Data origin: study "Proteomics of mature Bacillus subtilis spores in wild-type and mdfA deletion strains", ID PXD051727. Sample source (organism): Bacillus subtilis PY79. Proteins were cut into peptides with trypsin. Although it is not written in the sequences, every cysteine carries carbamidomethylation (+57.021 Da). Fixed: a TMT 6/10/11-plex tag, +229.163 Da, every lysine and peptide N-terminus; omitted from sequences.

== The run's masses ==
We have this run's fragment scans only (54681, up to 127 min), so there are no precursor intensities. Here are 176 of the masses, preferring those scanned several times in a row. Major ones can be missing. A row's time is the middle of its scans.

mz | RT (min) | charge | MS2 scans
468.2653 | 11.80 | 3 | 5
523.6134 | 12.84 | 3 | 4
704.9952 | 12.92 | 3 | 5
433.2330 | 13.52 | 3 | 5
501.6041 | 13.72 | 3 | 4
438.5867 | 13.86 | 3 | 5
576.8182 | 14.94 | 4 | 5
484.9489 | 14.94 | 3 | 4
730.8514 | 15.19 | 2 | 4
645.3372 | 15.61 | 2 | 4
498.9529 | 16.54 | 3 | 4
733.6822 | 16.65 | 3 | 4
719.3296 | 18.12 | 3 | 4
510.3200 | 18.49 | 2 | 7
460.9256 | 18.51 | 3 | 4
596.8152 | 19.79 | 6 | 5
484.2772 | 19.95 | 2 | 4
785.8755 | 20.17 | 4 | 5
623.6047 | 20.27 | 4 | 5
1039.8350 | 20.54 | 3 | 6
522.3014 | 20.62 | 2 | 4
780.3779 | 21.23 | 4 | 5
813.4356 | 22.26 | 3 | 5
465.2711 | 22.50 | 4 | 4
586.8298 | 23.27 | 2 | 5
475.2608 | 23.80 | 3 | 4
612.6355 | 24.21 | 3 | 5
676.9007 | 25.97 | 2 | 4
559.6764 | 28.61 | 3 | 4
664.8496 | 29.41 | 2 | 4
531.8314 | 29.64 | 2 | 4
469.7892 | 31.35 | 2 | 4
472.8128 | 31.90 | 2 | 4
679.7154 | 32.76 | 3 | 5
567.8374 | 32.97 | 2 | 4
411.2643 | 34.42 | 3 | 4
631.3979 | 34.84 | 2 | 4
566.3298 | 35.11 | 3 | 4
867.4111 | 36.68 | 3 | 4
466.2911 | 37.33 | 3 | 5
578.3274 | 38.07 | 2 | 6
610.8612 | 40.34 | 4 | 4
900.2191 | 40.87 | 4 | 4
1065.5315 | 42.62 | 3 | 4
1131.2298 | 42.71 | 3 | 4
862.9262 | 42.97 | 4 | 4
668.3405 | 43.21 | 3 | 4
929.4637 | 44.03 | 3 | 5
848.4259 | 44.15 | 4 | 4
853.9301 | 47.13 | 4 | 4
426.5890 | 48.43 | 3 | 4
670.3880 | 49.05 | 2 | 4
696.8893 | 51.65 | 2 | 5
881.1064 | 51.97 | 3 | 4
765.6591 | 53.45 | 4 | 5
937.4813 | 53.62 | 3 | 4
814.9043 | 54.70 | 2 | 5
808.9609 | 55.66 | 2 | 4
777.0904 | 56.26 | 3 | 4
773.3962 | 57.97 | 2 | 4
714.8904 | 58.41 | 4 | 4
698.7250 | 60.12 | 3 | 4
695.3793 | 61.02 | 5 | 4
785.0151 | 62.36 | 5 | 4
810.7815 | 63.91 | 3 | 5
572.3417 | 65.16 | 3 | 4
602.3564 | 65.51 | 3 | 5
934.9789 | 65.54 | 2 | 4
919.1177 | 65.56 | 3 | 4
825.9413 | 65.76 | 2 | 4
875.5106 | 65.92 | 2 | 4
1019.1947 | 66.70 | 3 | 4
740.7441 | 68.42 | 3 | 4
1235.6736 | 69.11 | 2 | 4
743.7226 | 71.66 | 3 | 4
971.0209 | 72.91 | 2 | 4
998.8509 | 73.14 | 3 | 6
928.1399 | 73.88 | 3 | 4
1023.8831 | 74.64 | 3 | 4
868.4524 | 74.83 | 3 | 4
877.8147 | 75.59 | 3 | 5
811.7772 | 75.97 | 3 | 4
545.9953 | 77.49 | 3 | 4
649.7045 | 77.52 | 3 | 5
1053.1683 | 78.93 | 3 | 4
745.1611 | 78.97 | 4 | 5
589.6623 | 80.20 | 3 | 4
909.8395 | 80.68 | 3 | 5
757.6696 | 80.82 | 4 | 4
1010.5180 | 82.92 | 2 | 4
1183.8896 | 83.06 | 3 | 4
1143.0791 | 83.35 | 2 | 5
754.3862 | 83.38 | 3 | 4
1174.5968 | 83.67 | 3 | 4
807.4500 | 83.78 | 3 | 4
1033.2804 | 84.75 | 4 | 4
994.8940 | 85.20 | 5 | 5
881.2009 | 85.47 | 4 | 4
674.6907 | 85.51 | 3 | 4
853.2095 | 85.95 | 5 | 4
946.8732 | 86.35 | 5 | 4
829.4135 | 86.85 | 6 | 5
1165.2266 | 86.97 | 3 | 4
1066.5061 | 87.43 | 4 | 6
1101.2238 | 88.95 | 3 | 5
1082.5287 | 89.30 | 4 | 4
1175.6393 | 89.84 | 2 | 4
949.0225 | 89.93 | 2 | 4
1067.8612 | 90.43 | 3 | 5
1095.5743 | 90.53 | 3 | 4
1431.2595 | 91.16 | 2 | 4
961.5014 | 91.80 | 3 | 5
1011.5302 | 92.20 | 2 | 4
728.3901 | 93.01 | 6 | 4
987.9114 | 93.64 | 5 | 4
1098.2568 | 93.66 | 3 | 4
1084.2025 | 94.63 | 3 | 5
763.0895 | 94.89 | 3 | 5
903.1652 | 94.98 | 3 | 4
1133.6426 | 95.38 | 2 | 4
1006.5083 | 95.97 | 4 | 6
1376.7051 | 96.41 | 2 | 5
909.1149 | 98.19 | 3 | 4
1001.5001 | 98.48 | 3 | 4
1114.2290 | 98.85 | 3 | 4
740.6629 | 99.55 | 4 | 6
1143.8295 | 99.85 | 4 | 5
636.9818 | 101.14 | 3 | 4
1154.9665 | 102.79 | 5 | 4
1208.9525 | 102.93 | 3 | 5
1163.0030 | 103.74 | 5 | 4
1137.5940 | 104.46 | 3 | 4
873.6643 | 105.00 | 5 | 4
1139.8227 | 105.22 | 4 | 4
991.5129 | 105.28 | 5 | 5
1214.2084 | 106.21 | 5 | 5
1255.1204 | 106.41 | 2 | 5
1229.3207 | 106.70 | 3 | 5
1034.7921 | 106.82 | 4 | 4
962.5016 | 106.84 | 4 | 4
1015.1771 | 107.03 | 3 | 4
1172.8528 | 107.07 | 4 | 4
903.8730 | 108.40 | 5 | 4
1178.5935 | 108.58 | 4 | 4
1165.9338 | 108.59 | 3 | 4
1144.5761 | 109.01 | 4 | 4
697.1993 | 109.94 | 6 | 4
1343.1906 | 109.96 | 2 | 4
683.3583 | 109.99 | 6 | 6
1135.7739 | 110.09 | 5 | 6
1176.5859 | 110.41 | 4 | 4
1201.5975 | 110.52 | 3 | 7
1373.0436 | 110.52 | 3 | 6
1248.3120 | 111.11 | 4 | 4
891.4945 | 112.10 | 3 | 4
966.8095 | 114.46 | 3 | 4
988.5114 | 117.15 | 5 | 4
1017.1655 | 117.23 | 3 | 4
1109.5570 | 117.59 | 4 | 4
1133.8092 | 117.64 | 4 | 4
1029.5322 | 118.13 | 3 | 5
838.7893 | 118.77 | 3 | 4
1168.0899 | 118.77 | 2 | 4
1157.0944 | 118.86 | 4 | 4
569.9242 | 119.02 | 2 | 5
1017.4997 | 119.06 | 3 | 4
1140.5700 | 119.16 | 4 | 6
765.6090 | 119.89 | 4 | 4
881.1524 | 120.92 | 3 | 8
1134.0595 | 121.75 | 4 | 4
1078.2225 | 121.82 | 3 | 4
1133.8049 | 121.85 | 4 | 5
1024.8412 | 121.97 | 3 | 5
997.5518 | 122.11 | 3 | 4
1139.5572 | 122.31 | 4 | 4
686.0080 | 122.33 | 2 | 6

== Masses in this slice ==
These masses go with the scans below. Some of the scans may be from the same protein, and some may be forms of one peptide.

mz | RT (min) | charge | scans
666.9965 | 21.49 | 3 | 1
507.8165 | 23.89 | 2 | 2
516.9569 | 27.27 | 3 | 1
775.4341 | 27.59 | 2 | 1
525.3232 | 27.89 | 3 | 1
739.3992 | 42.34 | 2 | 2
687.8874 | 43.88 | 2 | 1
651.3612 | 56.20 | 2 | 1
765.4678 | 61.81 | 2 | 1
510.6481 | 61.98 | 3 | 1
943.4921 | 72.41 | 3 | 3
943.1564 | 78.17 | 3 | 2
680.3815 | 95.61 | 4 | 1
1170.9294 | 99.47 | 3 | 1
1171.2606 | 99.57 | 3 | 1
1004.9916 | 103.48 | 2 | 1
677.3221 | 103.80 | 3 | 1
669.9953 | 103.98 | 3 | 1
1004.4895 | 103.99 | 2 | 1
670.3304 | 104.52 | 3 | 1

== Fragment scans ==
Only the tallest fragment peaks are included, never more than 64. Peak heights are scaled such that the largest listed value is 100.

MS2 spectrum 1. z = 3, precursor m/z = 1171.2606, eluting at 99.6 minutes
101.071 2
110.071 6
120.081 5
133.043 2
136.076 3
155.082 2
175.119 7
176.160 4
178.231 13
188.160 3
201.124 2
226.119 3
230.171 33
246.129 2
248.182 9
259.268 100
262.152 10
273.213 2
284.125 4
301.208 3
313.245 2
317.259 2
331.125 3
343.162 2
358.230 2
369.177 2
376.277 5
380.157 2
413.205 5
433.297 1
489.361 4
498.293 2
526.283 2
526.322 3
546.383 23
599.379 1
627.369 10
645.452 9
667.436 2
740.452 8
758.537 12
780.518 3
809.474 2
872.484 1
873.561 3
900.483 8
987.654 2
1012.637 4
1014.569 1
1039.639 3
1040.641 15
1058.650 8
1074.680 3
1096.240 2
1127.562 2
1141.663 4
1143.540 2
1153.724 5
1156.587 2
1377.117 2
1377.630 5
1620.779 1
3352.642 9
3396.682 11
Rank 1: AGPATICISQDVEGEAYDFDESFFVKR isolated at M+2 - strong, 85% or something unlisted - very weak, 15%
Source protein: 3D-(3,5/4)-trihydroxycyclohexane-1,2-dione hydrolase (iolD, P42415)
Assignments: 101.071: imm Q; 120.081: imm F; 133.043: imm C(cam); 136.076: imm Y; 175.119: y1; 230.171: tag ion; 273.213: a1; 301.208: b1; 358.230: b2; 526.322: b4; 627.369: b5; 740.452: b6; 872.484: a7; 900.483: b7; 1141.663: y7

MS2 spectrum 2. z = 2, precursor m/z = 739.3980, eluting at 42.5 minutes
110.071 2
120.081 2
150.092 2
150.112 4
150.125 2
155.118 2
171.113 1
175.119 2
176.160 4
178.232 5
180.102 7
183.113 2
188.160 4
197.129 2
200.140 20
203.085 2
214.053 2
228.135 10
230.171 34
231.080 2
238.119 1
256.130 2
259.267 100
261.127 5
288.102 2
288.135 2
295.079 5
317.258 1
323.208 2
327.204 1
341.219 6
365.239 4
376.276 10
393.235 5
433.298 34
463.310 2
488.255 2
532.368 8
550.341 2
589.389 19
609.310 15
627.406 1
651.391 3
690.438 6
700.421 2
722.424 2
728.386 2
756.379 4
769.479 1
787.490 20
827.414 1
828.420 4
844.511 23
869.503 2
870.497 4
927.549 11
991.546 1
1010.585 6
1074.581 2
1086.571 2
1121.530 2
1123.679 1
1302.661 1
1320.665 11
Rank 1: YTDFATSSK - strong, 90%
Source protein: 3D-(3,5/4)-trihydroxycyclohexane-1,2-dione hydrolase (iolD, P42415)
Assignments: 120.081: imm F; 230.171: tag ion; 365.239: a1; 376.276: y1; 393.235: b1; 463.310: y2; 550.341: y3; 609.310: b3; 651.391: y4; 722.424: y5; 728.386: a4; 756.379: b4; 827.414: b5; 869.503: y6

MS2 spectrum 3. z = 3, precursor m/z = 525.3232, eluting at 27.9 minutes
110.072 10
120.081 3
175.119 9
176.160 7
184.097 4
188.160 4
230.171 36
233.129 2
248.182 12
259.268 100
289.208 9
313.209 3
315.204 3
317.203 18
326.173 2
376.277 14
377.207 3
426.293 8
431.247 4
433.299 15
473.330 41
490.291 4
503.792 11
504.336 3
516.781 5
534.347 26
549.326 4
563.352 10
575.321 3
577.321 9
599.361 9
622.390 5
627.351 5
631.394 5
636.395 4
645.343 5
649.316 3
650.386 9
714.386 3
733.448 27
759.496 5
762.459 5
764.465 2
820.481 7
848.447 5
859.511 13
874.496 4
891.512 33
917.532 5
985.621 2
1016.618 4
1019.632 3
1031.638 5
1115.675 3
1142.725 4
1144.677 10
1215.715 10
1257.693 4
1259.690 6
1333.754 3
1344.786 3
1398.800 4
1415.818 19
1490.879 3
Rank 1: SDKQVQAIAR - weak, 60% or something unlisted - weak, 40%
Source protein: Ribosomal silencing factor RsfS (rsfS, P54457), if the peptide is right
Assignments: 175.119: y1; 230.171: tag ion; 289.208: a1; 317.203: b1; 563.352: y8-NH3++; 599.361: b7-H2O++; 1016.618: b5; 1142.725: y8; 1144.677: b6; 1215.715: b7

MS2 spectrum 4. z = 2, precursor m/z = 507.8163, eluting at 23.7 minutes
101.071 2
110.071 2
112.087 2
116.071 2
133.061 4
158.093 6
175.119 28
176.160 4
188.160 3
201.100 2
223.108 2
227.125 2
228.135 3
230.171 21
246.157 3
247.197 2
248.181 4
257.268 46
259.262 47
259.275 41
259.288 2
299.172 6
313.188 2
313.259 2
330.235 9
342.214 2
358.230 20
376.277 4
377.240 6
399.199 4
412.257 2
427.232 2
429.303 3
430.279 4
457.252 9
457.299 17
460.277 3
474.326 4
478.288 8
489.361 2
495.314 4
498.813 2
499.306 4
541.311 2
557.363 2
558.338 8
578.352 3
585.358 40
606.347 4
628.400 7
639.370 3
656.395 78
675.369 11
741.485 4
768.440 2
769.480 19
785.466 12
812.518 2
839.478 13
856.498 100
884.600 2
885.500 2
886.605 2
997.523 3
Rank 1: QVQAIAR - very strong, 99%
Source protein: Ribosomal silencing factor RsfS (rsfS, P54457)
Assignments: 101.071: imm Q; 112.087: imm R-NH3; 158.093: y1-NH3; 175.119: y1; 230.171: tag ion; 246.157: y2; 299.172: internal VQA; 313.188: internal QAI; 330.235: a1; 342.214: y3-NH3; 358.230: b1; 412.257: internal VQAI; 429.303: a2; 430.279: y4; 457.299: b2; 498.813: p-H2O++; 499.306: p-NH3++; 541.311: y5-NH3; 557.363: a3; 558.338: y5; 585.358: b3; 628.400: a4; 639.370: b4-NH3; 656.395: b4; 741.485: a5; 769.480: b5

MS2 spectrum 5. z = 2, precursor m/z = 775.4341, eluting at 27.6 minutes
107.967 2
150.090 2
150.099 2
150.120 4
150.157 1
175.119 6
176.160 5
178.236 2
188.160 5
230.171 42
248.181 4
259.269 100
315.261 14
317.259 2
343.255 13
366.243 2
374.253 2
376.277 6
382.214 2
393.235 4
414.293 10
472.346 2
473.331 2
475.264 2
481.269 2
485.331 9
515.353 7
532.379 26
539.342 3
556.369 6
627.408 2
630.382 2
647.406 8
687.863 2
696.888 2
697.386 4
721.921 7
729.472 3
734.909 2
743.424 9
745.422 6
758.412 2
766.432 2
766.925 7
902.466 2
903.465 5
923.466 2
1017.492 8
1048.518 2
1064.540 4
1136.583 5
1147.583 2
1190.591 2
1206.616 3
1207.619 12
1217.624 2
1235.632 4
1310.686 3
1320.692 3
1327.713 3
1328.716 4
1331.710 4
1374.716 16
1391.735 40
Rank 1: IAAAACDDKR isolated at M+1 - very strong, 99%
Source protein: Ribosomal silencing factor RsfS (rsfS, P54457)
Assignments: 175.119: y1; 230.171: tag ion; 315.261: a1; 343.255: b1; 414.293: b2; 485.331: b3; 515.353: y2-NH3; 532.379: y2; 556.369: b4; 627.408: b5; 630.382: y3-NH3; 647.406: y3; 902.466: b7; 903.465: b7 iso1; 1017.492: b8; 1064.540: y7; 1206.616: y9; 1207.619: y9 iso1

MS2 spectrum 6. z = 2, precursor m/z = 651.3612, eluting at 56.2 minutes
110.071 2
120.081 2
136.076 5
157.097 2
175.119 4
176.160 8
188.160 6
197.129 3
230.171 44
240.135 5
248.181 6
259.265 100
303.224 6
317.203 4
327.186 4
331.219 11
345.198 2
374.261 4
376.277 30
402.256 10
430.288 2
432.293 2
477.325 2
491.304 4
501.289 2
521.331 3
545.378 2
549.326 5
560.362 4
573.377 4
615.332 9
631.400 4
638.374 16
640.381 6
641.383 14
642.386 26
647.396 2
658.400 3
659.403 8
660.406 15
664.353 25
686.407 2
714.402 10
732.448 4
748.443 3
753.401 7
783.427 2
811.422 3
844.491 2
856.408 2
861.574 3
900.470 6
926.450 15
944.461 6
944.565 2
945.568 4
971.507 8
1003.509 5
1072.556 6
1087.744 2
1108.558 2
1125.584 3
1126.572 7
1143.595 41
Rank 1: TAFDFDK - very strong, 99%
Source protein: 3D-(3,5/4)-trihydroxycyclohexane-1,2-dione hydrolase (iolD, P42415)
Assignments: 120.081: imm F; 230.171: tag ion; 303.224: a1; 331.219: b1; 374.261: a2; 376.277: y1; 402.256: b2; 491.304: y2; 521.331: a3; 549.326: b3; 638.374: y3; 664.353: b4; 753.401: y4; 783.427: a5; 811.422: b5; 900.470: y5; 926.450: b6; 971.507: y6

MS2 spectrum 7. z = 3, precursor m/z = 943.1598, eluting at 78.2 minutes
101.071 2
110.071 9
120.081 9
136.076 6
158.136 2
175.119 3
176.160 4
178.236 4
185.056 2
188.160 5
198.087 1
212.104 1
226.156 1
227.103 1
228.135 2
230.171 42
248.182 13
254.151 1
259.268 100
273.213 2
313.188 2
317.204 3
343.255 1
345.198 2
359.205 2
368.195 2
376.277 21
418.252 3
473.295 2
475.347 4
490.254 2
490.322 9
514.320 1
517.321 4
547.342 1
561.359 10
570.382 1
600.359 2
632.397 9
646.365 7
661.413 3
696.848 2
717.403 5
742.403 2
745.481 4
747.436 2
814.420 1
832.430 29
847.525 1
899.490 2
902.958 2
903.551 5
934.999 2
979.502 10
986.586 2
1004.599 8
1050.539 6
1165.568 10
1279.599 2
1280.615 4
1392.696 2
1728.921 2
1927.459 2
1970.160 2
Rank 1: STVEADFAN(deam)NLGGM(ox)GITGTLAANK - very strong, 98%
Source protein: 3D-(3,5/4)-trihydroxycyclohexane-1,2-dione hydrolase (iolD, P42415)
Assignments: 120.081: imm F; 228.135: internal LGG; 230.171: tag ion; 317.204: b1; 376.277: y1; 418.252: b2; 473.295: y2-NH3; 490.322: y2; 517.321: b3; 561.359: y3; 632.397: y4; 646.365: b4; 717.403: b5; 745.481: y5; 814.420: b6-H2O; 832.430: b6; 903.551: y7; 979.502: b7; 986.586: y8-H2O; 1004.599: y8; 1050.539: b8; 1165.568: b9; 1279.599: b10; 1392.696: b11

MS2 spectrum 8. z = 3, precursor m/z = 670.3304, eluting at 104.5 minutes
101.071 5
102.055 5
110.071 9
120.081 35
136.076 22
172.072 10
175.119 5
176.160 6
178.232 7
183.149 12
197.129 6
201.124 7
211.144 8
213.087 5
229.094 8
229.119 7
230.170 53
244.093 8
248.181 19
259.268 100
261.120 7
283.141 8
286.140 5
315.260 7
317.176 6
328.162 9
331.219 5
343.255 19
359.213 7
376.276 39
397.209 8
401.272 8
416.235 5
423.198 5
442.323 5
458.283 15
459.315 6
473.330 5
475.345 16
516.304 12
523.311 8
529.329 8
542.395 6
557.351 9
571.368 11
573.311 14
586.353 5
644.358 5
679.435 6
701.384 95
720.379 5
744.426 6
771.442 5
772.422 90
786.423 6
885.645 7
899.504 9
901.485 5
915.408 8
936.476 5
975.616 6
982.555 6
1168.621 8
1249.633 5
Rank 1: LWGDAPLADLDFGM(ox)NQ isolated at M+1 - very strong, 99%
Source protein: Ribosomal silencing factor RsfS (rsfS, P54457)
Assignments: 101.071: imm Q; 120.081: imm F; 230.170: tag ion; 244.093: y2-NH3; 261.120: y2; 315.260: a1; 343.255: b1; 397.209: internal DAPL; 529.329: b2; 586.353: b3; 701.384: b4; 744.426: a5; 772.422: b5; 982.555: b7; 1168.621: b9

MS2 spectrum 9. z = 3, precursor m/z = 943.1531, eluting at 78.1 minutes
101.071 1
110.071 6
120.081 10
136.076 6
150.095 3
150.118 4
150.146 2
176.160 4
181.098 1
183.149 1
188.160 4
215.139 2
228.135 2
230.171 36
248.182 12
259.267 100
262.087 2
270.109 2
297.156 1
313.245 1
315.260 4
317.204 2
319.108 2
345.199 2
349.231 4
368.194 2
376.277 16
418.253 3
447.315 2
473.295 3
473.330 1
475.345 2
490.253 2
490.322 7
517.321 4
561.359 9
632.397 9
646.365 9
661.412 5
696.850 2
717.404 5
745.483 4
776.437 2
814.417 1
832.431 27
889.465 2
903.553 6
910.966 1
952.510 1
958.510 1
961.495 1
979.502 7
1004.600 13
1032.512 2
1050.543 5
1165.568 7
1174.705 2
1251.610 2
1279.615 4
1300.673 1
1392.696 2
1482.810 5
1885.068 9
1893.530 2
The same precursor as scan 7 and at about the same time. The peaks in common include scan 7's b11, y1, y2, y3, y4, y5, y7 and y8.
Rank 1: STVEADFAN(deam)NLGGM(ox)GITGTLAANK - strong, 95%
Source protein: 3D-(3,5/4)-trihydroxycyclohexane-1,2-dione hydrolase (iolD, P42415)
Assignments: 120.081: imm F; 228.135: internal LGG; 230.171: tag ion; 262.087: internal GGM(ox); 317.204: b1; 319.108: internal GGM(ox)G; 376.277: y1; 418.253: b2; 473.295: y2-NH3; 490.322: y2; 517.321: b3; 561.359: y3; 632.397: y4; 646.365: b4; 717.404: b5; 745.483: y5; 814.417: b6-H2O; 832.431: b6; 903.553: y7; 961.495: b7-H2O; 979.502: b7; 1004.600: y8; 1050.543: b8; 1165.568: b9; 1174.705: y10; 1251.610: a10; 1279.615: b10; 1392.696: b11

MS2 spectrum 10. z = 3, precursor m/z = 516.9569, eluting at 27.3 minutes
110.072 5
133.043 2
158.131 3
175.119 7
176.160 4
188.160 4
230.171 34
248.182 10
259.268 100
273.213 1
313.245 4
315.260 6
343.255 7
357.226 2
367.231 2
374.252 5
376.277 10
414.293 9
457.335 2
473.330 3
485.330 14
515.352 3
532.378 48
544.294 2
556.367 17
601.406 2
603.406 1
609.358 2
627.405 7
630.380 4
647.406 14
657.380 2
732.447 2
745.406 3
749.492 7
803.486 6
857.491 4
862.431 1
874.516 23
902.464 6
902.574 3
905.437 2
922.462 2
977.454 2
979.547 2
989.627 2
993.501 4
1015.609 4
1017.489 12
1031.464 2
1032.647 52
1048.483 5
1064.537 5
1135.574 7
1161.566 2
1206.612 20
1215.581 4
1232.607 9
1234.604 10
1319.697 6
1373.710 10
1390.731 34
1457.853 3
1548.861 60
Rank 1: IAAAACDDKR - very strong, 99%
Source protein: Ribosomal silencing factor RsfS (rsfS, P54457)
Assignments: 133.043: imm C(cam); 175.119: y1; 230.171: tag ion; 315.260: a1; 343.255: b1; 414.293: b2; 457.335: a3; 485.330: b3; 515.352: y2-NH3; 532.378: y2; 556.367: b4; 627.405: b5; 630.380: y3-NH3; 647.406: y3; 745.406: y4-NH3; 902.464: b7; 905.437: y5-NH3; 922.462: y5; 993.501: y6; 1017.489: b8; 1064.537: y7; 1135.574: y8; 1206.612: y9; 1548.861: p

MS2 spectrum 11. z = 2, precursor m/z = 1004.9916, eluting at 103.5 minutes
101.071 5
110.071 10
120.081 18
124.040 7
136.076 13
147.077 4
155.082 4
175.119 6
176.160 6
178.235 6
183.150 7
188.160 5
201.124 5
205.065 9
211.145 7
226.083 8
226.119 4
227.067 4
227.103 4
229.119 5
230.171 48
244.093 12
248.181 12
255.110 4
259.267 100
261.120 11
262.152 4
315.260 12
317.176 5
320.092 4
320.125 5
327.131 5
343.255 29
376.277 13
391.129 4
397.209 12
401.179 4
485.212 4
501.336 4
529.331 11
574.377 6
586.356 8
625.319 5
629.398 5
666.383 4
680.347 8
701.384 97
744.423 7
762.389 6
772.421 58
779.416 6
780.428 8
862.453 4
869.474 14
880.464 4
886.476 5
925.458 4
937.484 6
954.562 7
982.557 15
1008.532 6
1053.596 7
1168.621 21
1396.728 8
Rank 1: LWGDAPLADLDFGM(ox)NQ isolated at M+1 - very strong, 99%
Source protein: Ribosomal silencing factor RsfS (rsfS, P54457)
Assignments: 101.071: imm Q; 120.081: imm F; 147.077: y1; 183.150: internal PL-CO; 201.124: internal DL-CO; 205.065: internal GM(ox); 211.145: internal PL; 229.119: internal DL; 230.171: tag ion; 244.093: y2-NH3; 261.120: y2; 315.260: a1; 320.125: internal DFG; 343.255: b1; 391.129: y3-NH3; 397.209: internal DAPL; 401.179: y4-CH4SO; 501.336: a2; 529.331: b2; 586.356: b3; 625.319: internal PLADLD; 701.384: b4; 744.423: a5; 772.421: b5; 869.474: b6; 954.562: a7; 982.557: b7; 1053.596: b8; 1168.621: b9; 1396.728: b11

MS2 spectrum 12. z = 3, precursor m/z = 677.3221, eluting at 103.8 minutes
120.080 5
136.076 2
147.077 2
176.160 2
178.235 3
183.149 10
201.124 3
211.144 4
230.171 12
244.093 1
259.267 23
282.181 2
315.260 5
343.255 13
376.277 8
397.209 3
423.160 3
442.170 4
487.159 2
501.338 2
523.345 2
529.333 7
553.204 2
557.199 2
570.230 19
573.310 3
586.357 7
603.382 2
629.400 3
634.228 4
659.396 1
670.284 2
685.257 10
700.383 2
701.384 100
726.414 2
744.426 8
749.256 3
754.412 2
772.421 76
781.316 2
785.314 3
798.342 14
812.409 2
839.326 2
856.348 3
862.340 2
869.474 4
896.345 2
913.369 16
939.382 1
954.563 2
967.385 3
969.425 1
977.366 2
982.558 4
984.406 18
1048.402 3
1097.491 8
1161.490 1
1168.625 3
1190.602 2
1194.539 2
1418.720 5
Rank 1: LWGDAPLADLDFGM(ox)NQ, carrying a sodium ion in place of a proton (+21.982 Da) at an undetermined site - strong, 90%
Source protein: Ribosomal silencing factor RsfS (rsfS, P54457)
Assignments: 120.080: imm F; 147.077: y1; 183.149: internal PL-CO; 211.144: internal PL; 230.171: tag ion; 244.093: y2-NH3; 282.181: internal APL; 315.260: a1; 343.255: b1; 397.209: internal DAPL; 501.338: a2; 529.333: b2; 586.357: b3; 685.257: y6-CH4SO; 701.384: b4; 744.426: a5; 749.256: y6; 754.412: b5-H2O; 772.421: b5; 798.342: y7-CH4SO; 862.340: y7; 869.474: b6; 913.369: y8-CH4SO; 954.563: a7; 977.366: y8; 982.558: b7; 984.406: y9-CH4SO; 1048.402: y9; 1097.491: y10-CH4SO; 1161.490: y10; 1168.625: b9; 1194.539: y11-CH4SO; 1418.720: b11

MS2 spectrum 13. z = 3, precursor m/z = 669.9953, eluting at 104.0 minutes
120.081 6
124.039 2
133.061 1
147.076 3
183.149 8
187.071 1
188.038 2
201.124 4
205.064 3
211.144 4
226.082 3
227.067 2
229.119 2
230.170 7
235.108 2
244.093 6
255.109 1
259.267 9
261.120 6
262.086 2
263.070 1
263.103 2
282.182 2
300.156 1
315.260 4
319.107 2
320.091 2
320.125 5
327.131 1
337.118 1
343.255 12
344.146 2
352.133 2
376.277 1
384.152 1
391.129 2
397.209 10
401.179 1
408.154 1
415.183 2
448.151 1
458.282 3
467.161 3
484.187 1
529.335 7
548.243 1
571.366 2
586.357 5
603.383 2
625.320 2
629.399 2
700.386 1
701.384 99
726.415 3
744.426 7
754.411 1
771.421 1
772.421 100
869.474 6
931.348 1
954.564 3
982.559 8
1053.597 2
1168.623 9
Relative to scan 12, the neutral mass is about 21.98 Da lighter. Shared peaks include that scan's b2, b3, b4, b5, b6, b7, b9 and y1.
Rank 1: LWGDAPLADLDFGM(ox)NQ - very strong, 99%
Source protein: Ribosomal silencing factor RsfS (rsfS, P54457)
Assignments: 120.081: imm F; 147.076: y1; 183.149: internal PL-CO; 187.071: internal DA; 201.124: internal DL-CO; 205.064: internal GM(ox); 211.144: internal PL; 229.119: internal DL; 230.170: tag ion; 235.108: internal DF-CO; 244.093: y2-NH3; 261.120: y2; 262.086: internal M(ox)N; 263.103: internal DF; 282.182: internal APL; 300.156: internal LAD; 315.260: a1; 319.107: internal GM(ox)N; 320.125: internal DFG; 343.255: b1; 344.146: internal DLD; 352.133: internal FGM(ox); 391.129: y3-NH3; 397.209: internal DAPL; 401.179: y4-CH4SO; 408.154: y3; 415.183: internal ADLD; 448.151: y4-NH3; 467.161: internal DFGM(ox); 529.335: b2; 586.357: b3; 625.320: internal PLADLD; 701.384: b4; 744.426: a5; 754.411: b5-H2O; 772.421: b5; 869.474: b6; 954.564: a7; 982.559: b7; 1053.597: b8; 1168.623: b9

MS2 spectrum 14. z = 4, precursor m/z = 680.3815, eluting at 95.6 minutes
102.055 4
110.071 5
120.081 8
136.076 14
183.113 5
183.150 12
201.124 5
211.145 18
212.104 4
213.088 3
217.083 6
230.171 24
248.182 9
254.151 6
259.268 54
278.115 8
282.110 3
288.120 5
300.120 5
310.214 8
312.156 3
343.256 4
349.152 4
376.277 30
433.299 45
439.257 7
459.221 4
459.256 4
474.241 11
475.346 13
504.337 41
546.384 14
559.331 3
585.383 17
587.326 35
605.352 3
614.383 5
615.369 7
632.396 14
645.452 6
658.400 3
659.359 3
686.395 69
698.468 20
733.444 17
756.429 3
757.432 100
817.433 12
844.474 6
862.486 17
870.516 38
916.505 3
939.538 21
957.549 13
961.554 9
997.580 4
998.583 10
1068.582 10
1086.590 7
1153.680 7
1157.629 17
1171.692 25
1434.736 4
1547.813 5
Rank 1: DELVAISEAYNIPLVETQAGK - very strong, 99%
Source protein: 3D-(3,5/4)-trihydroxycyclohexane-1,2-dione hydrolase (iolD, P42415)
Assignments: 102.055: imm E; 136.076: imm Y; 183.113: internal IS-H2O; 183.150: internal IP-CO; 201.124: internal IS; 211.145: internal IP; 217.083: internal SE; 230.171: tag ion; 278.115: internal YN; 288.120: internal SEA; 310.214: internal PLV; 349.152: internal AYN; 376.277: y1; 433.299: y2; 439.257: internal PLVE; 474.241: b2; 504.337: y3; 559.331: a3; 587.326: b3; 614.383: y4-H2O; 615.369: y4-NH3; 632.396: y4; 658.400: a4; 686.395: b4; 733.444: y5; 757.432: b5; 844.474: y6-H2O; 862.486: y6; 870.516: b6; 939.538: b7-H2O; 957.549: b7; 961.554: y7; 1068.582: b8-H2O; 1086.590: b8; 1153.680: y9-H2O; 1157.629: b9; 1171.692: y9; 1434.736: b11; 1547.813: b12

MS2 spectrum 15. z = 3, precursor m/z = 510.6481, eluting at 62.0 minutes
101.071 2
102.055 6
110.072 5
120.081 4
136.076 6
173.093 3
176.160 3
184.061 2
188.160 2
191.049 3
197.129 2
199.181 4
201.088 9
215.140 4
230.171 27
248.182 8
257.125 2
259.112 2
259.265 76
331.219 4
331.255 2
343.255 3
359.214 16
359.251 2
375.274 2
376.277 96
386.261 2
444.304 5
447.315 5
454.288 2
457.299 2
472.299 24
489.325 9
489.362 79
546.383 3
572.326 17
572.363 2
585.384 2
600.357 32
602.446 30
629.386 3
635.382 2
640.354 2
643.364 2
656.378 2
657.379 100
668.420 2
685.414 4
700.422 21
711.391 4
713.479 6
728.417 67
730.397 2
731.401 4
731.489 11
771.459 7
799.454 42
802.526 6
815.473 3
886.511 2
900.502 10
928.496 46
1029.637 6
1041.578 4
Rank 1: ELQGAAELIK - very strong, 99%
Source protein: 3D-(3,5/4)-trihydroxycyclohexane-1,2-dione hydrolase (iolD, P42415)
Assignments: 101.071: imm Q; 102.055: imm E; 173.093: internal AE-CO; 201.088: internal AE; 230.171: tag ion; 257.125: internal QGA; 331.219: a1; 359.214: b1; 359.251: y1-NH3; 376.277: y1; 444.304: a2; 454.288: b2-H2O; 472.299: b2; 489.362: y2; 572.363: a3; 600.357: b3; 602.446: y3; 629.386: a4; 640.354: b4-NH3; 657.379: b4; 700.422: a5; 711.391: b5-NH3; 713.479: y4-H2O; 728.417: b5; 731.489: y4; 771.459: a6; 799.454: b6; 802.526: y5; 900.502: a7; 928.496: b7; 1041.578: b8

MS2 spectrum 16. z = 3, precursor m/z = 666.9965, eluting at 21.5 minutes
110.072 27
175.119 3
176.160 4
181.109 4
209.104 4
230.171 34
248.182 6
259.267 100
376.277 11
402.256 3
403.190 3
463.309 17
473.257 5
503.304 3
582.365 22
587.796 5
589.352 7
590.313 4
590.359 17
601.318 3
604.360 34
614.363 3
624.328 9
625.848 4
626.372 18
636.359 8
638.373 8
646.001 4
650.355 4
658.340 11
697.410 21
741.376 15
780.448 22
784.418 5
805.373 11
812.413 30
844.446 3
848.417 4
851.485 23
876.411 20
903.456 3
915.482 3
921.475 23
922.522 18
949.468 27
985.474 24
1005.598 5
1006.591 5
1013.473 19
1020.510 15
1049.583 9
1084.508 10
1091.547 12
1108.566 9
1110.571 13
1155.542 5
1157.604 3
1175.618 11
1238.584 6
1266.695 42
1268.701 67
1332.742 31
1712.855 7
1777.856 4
Rank 1: NEQGM(ox)AHAAM(ox)AYSK - very strong, 99%
Source protein: 3D-(3,5/4)-trihydroxycyclohexane-1,2-dione hydrolase (iolD, P42415)
Assignments: 110.072: imm H; 230.171: tag ion; 376.277: y1; 463.309: y2; 473.257: b2; 601.318: b3; 626.372: y3; 658.340: b4; 697.410: y4; 741.376: b5-CH4SO; 780.448: y5-CH4SO; 805.373: b5; 812.413: b6-CH4SO; 844.446: y5; 848.417: a6; 851.485: y6-CH4SO; 876.411: b6; 915.482: y6; 922.522: y7-CH4SO; 949.468: b7-CH4SO; 985.474: a7; 1013.473: b7; 1020.510: b8-CH4SO; 1084.508: b8; 1091.547: b9-CH4SO; 1155.542: b9; 1238.584: b10-CH4SO

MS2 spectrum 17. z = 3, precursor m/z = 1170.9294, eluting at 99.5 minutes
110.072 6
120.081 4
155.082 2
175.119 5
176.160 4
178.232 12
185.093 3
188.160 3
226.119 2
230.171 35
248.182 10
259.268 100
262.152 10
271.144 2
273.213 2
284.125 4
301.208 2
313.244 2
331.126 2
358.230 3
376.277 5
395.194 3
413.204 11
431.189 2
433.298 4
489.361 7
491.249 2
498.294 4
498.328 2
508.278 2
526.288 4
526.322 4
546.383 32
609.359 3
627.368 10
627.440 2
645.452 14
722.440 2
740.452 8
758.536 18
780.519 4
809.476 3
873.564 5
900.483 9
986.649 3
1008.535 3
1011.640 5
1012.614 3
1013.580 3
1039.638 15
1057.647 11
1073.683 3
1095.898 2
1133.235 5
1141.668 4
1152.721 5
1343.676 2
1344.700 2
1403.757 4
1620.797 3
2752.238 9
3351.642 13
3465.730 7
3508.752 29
Rank 1: AGPATICISQDVEGEAYDFDESFFVKR isolated at M+1 - strong, 90%
Source protein: 3D-(3,5/4)-trihydroxycyclohexane-1,2-dione hydrolase (iolD, P42415)
Assignments: 120.081: imm F; 175.119: y1; 230.171: tag ion; 273.213: a1; 301.208: b1; 358.230: b2; 498.294: y6-NH3++; 498.328: a4; 526.322: b4; 609.359: b5-H2O; 627.368: b5; 722.440: b6-H2O; 740.452: b6; 900.483: b7; 1012.614: y6; 1141.668: y7; 1343.676: b11; 1403.757: y9

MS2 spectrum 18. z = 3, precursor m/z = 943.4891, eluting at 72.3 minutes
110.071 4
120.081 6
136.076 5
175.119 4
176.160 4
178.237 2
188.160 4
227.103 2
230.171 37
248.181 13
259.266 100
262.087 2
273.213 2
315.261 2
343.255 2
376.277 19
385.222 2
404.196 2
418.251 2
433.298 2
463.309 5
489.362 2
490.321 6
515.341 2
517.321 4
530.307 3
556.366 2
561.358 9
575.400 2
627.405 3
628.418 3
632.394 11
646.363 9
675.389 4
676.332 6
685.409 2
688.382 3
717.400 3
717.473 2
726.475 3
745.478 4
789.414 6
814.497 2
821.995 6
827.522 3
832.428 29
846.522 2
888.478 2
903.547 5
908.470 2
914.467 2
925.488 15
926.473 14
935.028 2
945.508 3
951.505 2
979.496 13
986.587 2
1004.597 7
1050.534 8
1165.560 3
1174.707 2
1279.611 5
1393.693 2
Rank 1: STVEADFAN(deam)NLGGM(ox)GITGTLAANK isolated at M+1 - moderate, 80% or STVEADFANN(deam)LGGM(ox)GITGTLAANK isolated at M+1 - very weak, 5%
Source protein: 3D-(3,5/4)-trihydroxycyclohexane-1,2-dione hydrolase (iolD, P42415)
Assignments, taking the likeliest candidate: 120.081: imm F; 230.171: tag ion; 262.087: internal GGM(ox); 376.277: y1; 418.251: b2; 490.321: y2; 517.321: b3; 561.358: y3; 632.394: y4; 646.363: b4; 717.400: b5; 745.478: y5; 832.428: b6; 846.522: y6; 903.547: y7; 951.505: a7; 979.496: b7; 986.587: y8-H2O; 1004.597: y8; 1050.534: b8; 1165.560: b9; 1174.707: y10; 1279.611: b10

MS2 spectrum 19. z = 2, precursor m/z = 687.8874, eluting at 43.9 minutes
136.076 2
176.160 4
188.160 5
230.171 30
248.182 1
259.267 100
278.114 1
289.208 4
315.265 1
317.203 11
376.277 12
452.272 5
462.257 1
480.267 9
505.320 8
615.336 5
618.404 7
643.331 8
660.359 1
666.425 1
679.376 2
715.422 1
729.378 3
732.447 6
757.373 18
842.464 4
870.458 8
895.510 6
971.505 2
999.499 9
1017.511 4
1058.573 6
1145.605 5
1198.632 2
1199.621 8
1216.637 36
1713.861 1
Rank 1: SYYNLEK - very strong, 99%
Source protein: Ribosomal silencing factor RsfS (rsfS, P54457)
Assignments: 136.076: imm Y; 230.171: tag ion; 289.208: a1; 317.203: b1; 376.277: y1; 452.272: a2; 462.257: b2-H2O; 480.267: b2; 505.320: y2; 615.336: a3; 618.404: y3; 643.331: b3; 679.376: p-NH3++; 715.422: y4-NH3; 729.378: a4; 732.447: y4; 757.373: b4; 842.464: a5; 870.458: b5; 895.510: y5; 971.505: a6; 999.499: b6; 1058.573: y6

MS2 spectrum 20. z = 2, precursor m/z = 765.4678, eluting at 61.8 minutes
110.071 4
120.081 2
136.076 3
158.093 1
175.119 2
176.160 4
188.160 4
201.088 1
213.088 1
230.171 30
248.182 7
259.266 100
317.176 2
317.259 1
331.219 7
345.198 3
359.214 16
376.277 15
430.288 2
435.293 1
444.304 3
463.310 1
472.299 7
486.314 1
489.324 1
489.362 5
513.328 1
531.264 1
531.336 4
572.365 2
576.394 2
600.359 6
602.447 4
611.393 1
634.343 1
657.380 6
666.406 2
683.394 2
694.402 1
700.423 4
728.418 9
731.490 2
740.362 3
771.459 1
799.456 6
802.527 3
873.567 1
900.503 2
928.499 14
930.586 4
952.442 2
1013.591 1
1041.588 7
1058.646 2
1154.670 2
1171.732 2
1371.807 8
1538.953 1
Same neutral mass as scan 15, in a different charge state and at about the same time. Shared peaks include that scan's b6, b7, b8, y1, y2, y3, y4 and y5.
Rank 1: ELQGAAELIK - very strong, 99%
Source protein: 3D-(3,5/4)-trihydroxycyclohexane-1,2-dione hydrolase (iolD, P42415)
Assignments: 230.171: tag ion; 331.219: a1; 359.214: b1; 376.277: y1; 444.304: a2; 472.299: b2; 489.362: y2; 572.365: a3; 600.359: b3; 602.447: y3; 657.380: b4; 700.423: a5; 728.418: b5; 731.490: y4; 771.459: a6; 799.456: b6; 802.527: y5; 873.567: y6; 900.503: a7; 928.499: b7; 930.586: y7; 1013.591: a8; 1041.588: b8; 1058.646: y8; 1154.670: b9; 1171.732: y9

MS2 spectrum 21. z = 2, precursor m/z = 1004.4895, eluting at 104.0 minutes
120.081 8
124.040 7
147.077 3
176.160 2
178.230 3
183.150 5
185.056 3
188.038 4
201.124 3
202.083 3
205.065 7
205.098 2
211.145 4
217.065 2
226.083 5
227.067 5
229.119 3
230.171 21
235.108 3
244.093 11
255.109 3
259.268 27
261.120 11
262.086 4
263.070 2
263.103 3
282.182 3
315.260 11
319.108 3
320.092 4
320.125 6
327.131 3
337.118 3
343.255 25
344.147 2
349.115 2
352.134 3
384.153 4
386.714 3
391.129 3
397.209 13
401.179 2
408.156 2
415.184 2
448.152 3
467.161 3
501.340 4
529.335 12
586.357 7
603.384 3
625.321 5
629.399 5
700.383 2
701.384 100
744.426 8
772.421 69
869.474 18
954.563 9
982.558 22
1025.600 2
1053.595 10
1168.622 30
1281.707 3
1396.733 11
Same neutral mass as scan 13, at another charge and at about the same time. Shared peaks include scan 13's b5, b6, b7, b8, b9, y1, y2 and y3.
Rank 1: LWGDAPLADLDFGM(ox)NQ - very strong, 99%
Source protein: Ribosomal silencing factor RsfS (rsfS, P54457)
Assignments: 120.081: imm F; 147.077: y1; 183.150: internal PL-CO; 201.124: internal DL-CO; 205.065: internal GM(ox); 205.098: internal FG; 211.145: internal PL; 229.119: internal DL; 230.171: tag ion; 235.108: internal DF-CO; 244.093: y2-NH3; 261.120: y2; 262.086: internal M(ox)N; 263.103: internal DF; 282.182: internal APL; 315.260: a1; 319.108: internal GM(ox)N; 320.125: internal DFG; 343.255: b1; 344.147: internal DLD; 352.134: internal FGM(ox); 391.129: y3-NH3; 397.209: internal DAPL; 401.179: y4-CH4SO; 408.156: y3; 415.184: internal ADLD; 448.152: y4-NH3; 467.161: internal DFGM(ox); 501.340: a2; 529.335: b2; 586.357: b3; 625.321: internal PLADLD; 701.384: b4; 744.426: a5; 772.421: b5; 869.474: b6; 954.563: a7; 982.558: b7; 1025.600: a8; 1053.595: b8; 1168.622: b9; 1281.707: b10; 1396.733: b11

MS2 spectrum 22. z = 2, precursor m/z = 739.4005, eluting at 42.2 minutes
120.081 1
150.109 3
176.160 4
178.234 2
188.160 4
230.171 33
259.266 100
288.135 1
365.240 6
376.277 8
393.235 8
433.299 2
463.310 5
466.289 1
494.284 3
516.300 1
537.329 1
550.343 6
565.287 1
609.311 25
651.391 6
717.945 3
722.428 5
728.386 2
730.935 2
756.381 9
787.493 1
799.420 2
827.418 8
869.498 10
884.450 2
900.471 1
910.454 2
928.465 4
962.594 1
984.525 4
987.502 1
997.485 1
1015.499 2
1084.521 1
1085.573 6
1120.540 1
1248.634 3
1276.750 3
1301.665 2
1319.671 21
The same precursor as scan 2 and at about the same time. Shared peaks include scan 2's b4, b5, y1, y2, y3, y4, y5 and y6.
Rank 1: YTDFATSSK - very strong, 99%
Source protein: 3D-(3,5/4)-trihydroxycyclohexane-1,2-dione hydrolase (iolD, P42415)
Assignments: 120.081: imm F; 230.171: tag ion; 365.240: a1; 376.277: y1; 393.235: b1; 463.310: y2; 466.289: a2; 494.284: b2; 550.343: y3; 609.311: b3; 651.391: y4; 722.428: y5; 728.386: a4; 756.381: b4; 799.420: a5; 827.418: b5; 869.498: y6; 900.471: a6; 910.454: b6-H2O; 928.465: b6; 984.525: y7; 987.502: a7; 997.485: b7-H2O; 1015.499: b7; 1084.521: b8-H2O; 1085.573: y8

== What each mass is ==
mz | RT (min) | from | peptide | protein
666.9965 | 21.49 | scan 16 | NEQGM(ox)AHAAM(ox)AYSK | iolD
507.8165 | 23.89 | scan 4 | QVQAIAR | rsfS
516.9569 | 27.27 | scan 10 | IAAAACDDKR | rsfS
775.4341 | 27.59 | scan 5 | IAAAACDDKR isolated at M+1 | rsfS
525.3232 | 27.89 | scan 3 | SDKQVQAIAR (uncertain) | rsfS, if the peptide is right
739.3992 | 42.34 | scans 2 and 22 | YTDFATSSK | iolD
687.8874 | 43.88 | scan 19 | SYYNLEK | rsfS
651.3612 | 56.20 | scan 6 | TAFDFDK | iolD
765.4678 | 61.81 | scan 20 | ELQGAAELIK | iolD
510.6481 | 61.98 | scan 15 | ELQGAAELIK | iolD
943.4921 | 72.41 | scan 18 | STVEADFAN(deam)NLGGM(ox)GITGTLAANK isolated at M+1 (uncertain) | iolD
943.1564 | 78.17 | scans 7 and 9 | STVEADFAN(deam)NLGGM(ox)GITGTLAANK | iolD
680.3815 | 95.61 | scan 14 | DELVAISEAYNIPLVETQAGK | iolD
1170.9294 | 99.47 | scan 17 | AGPATICISQDVEGEAYDFDESFFVKR isolated at M+1 | iolD
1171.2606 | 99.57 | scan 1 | AGPATICISQDVEGEAYDFDESFFVKR isolated at M+2 | iolD
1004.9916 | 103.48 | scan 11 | LWGDAPLADLDFGM(ox)NQ isolated at M+1 | rsfS
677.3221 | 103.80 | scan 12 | LWGDAPLADLDFGM(ox)NQ with a sodium ion in place of a proton (+21.982 Da) (unlocalised) | rsfS
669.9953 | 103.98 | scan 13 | LWGDAPLADLDFGM(ox)NQ | rsfS
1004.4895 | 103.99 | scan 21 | LWGDAPLADLDFGM(ox)NQ | rsfS
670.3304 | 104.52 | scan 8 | LWGDAPLADLDFGM(ox)NQ isolated at M+1 | rsfS

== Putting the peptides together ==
- Scans 1, 2, 6, 7, 9, 14, 15, 16, 17, 18, 20 and 22: 7 peptides of 3D-(3,5/4)-trihydroxycyclohexane-1,2-dione hydrolase (iolD, P42415). These scans cover residues 65-78, 180-206, 219-228, 248-292 and 307-322 of its 637 residues.
- Scans 4, 5, 8, 10, 11, 12, 13, 19 and 21: 4 peptides of Ribosomal silencing factor RsfS (rsfS, P54457). These scans cover residues 9-18, 47-53 and 96-118 of its 118 residues. Scan 3 may belong here too.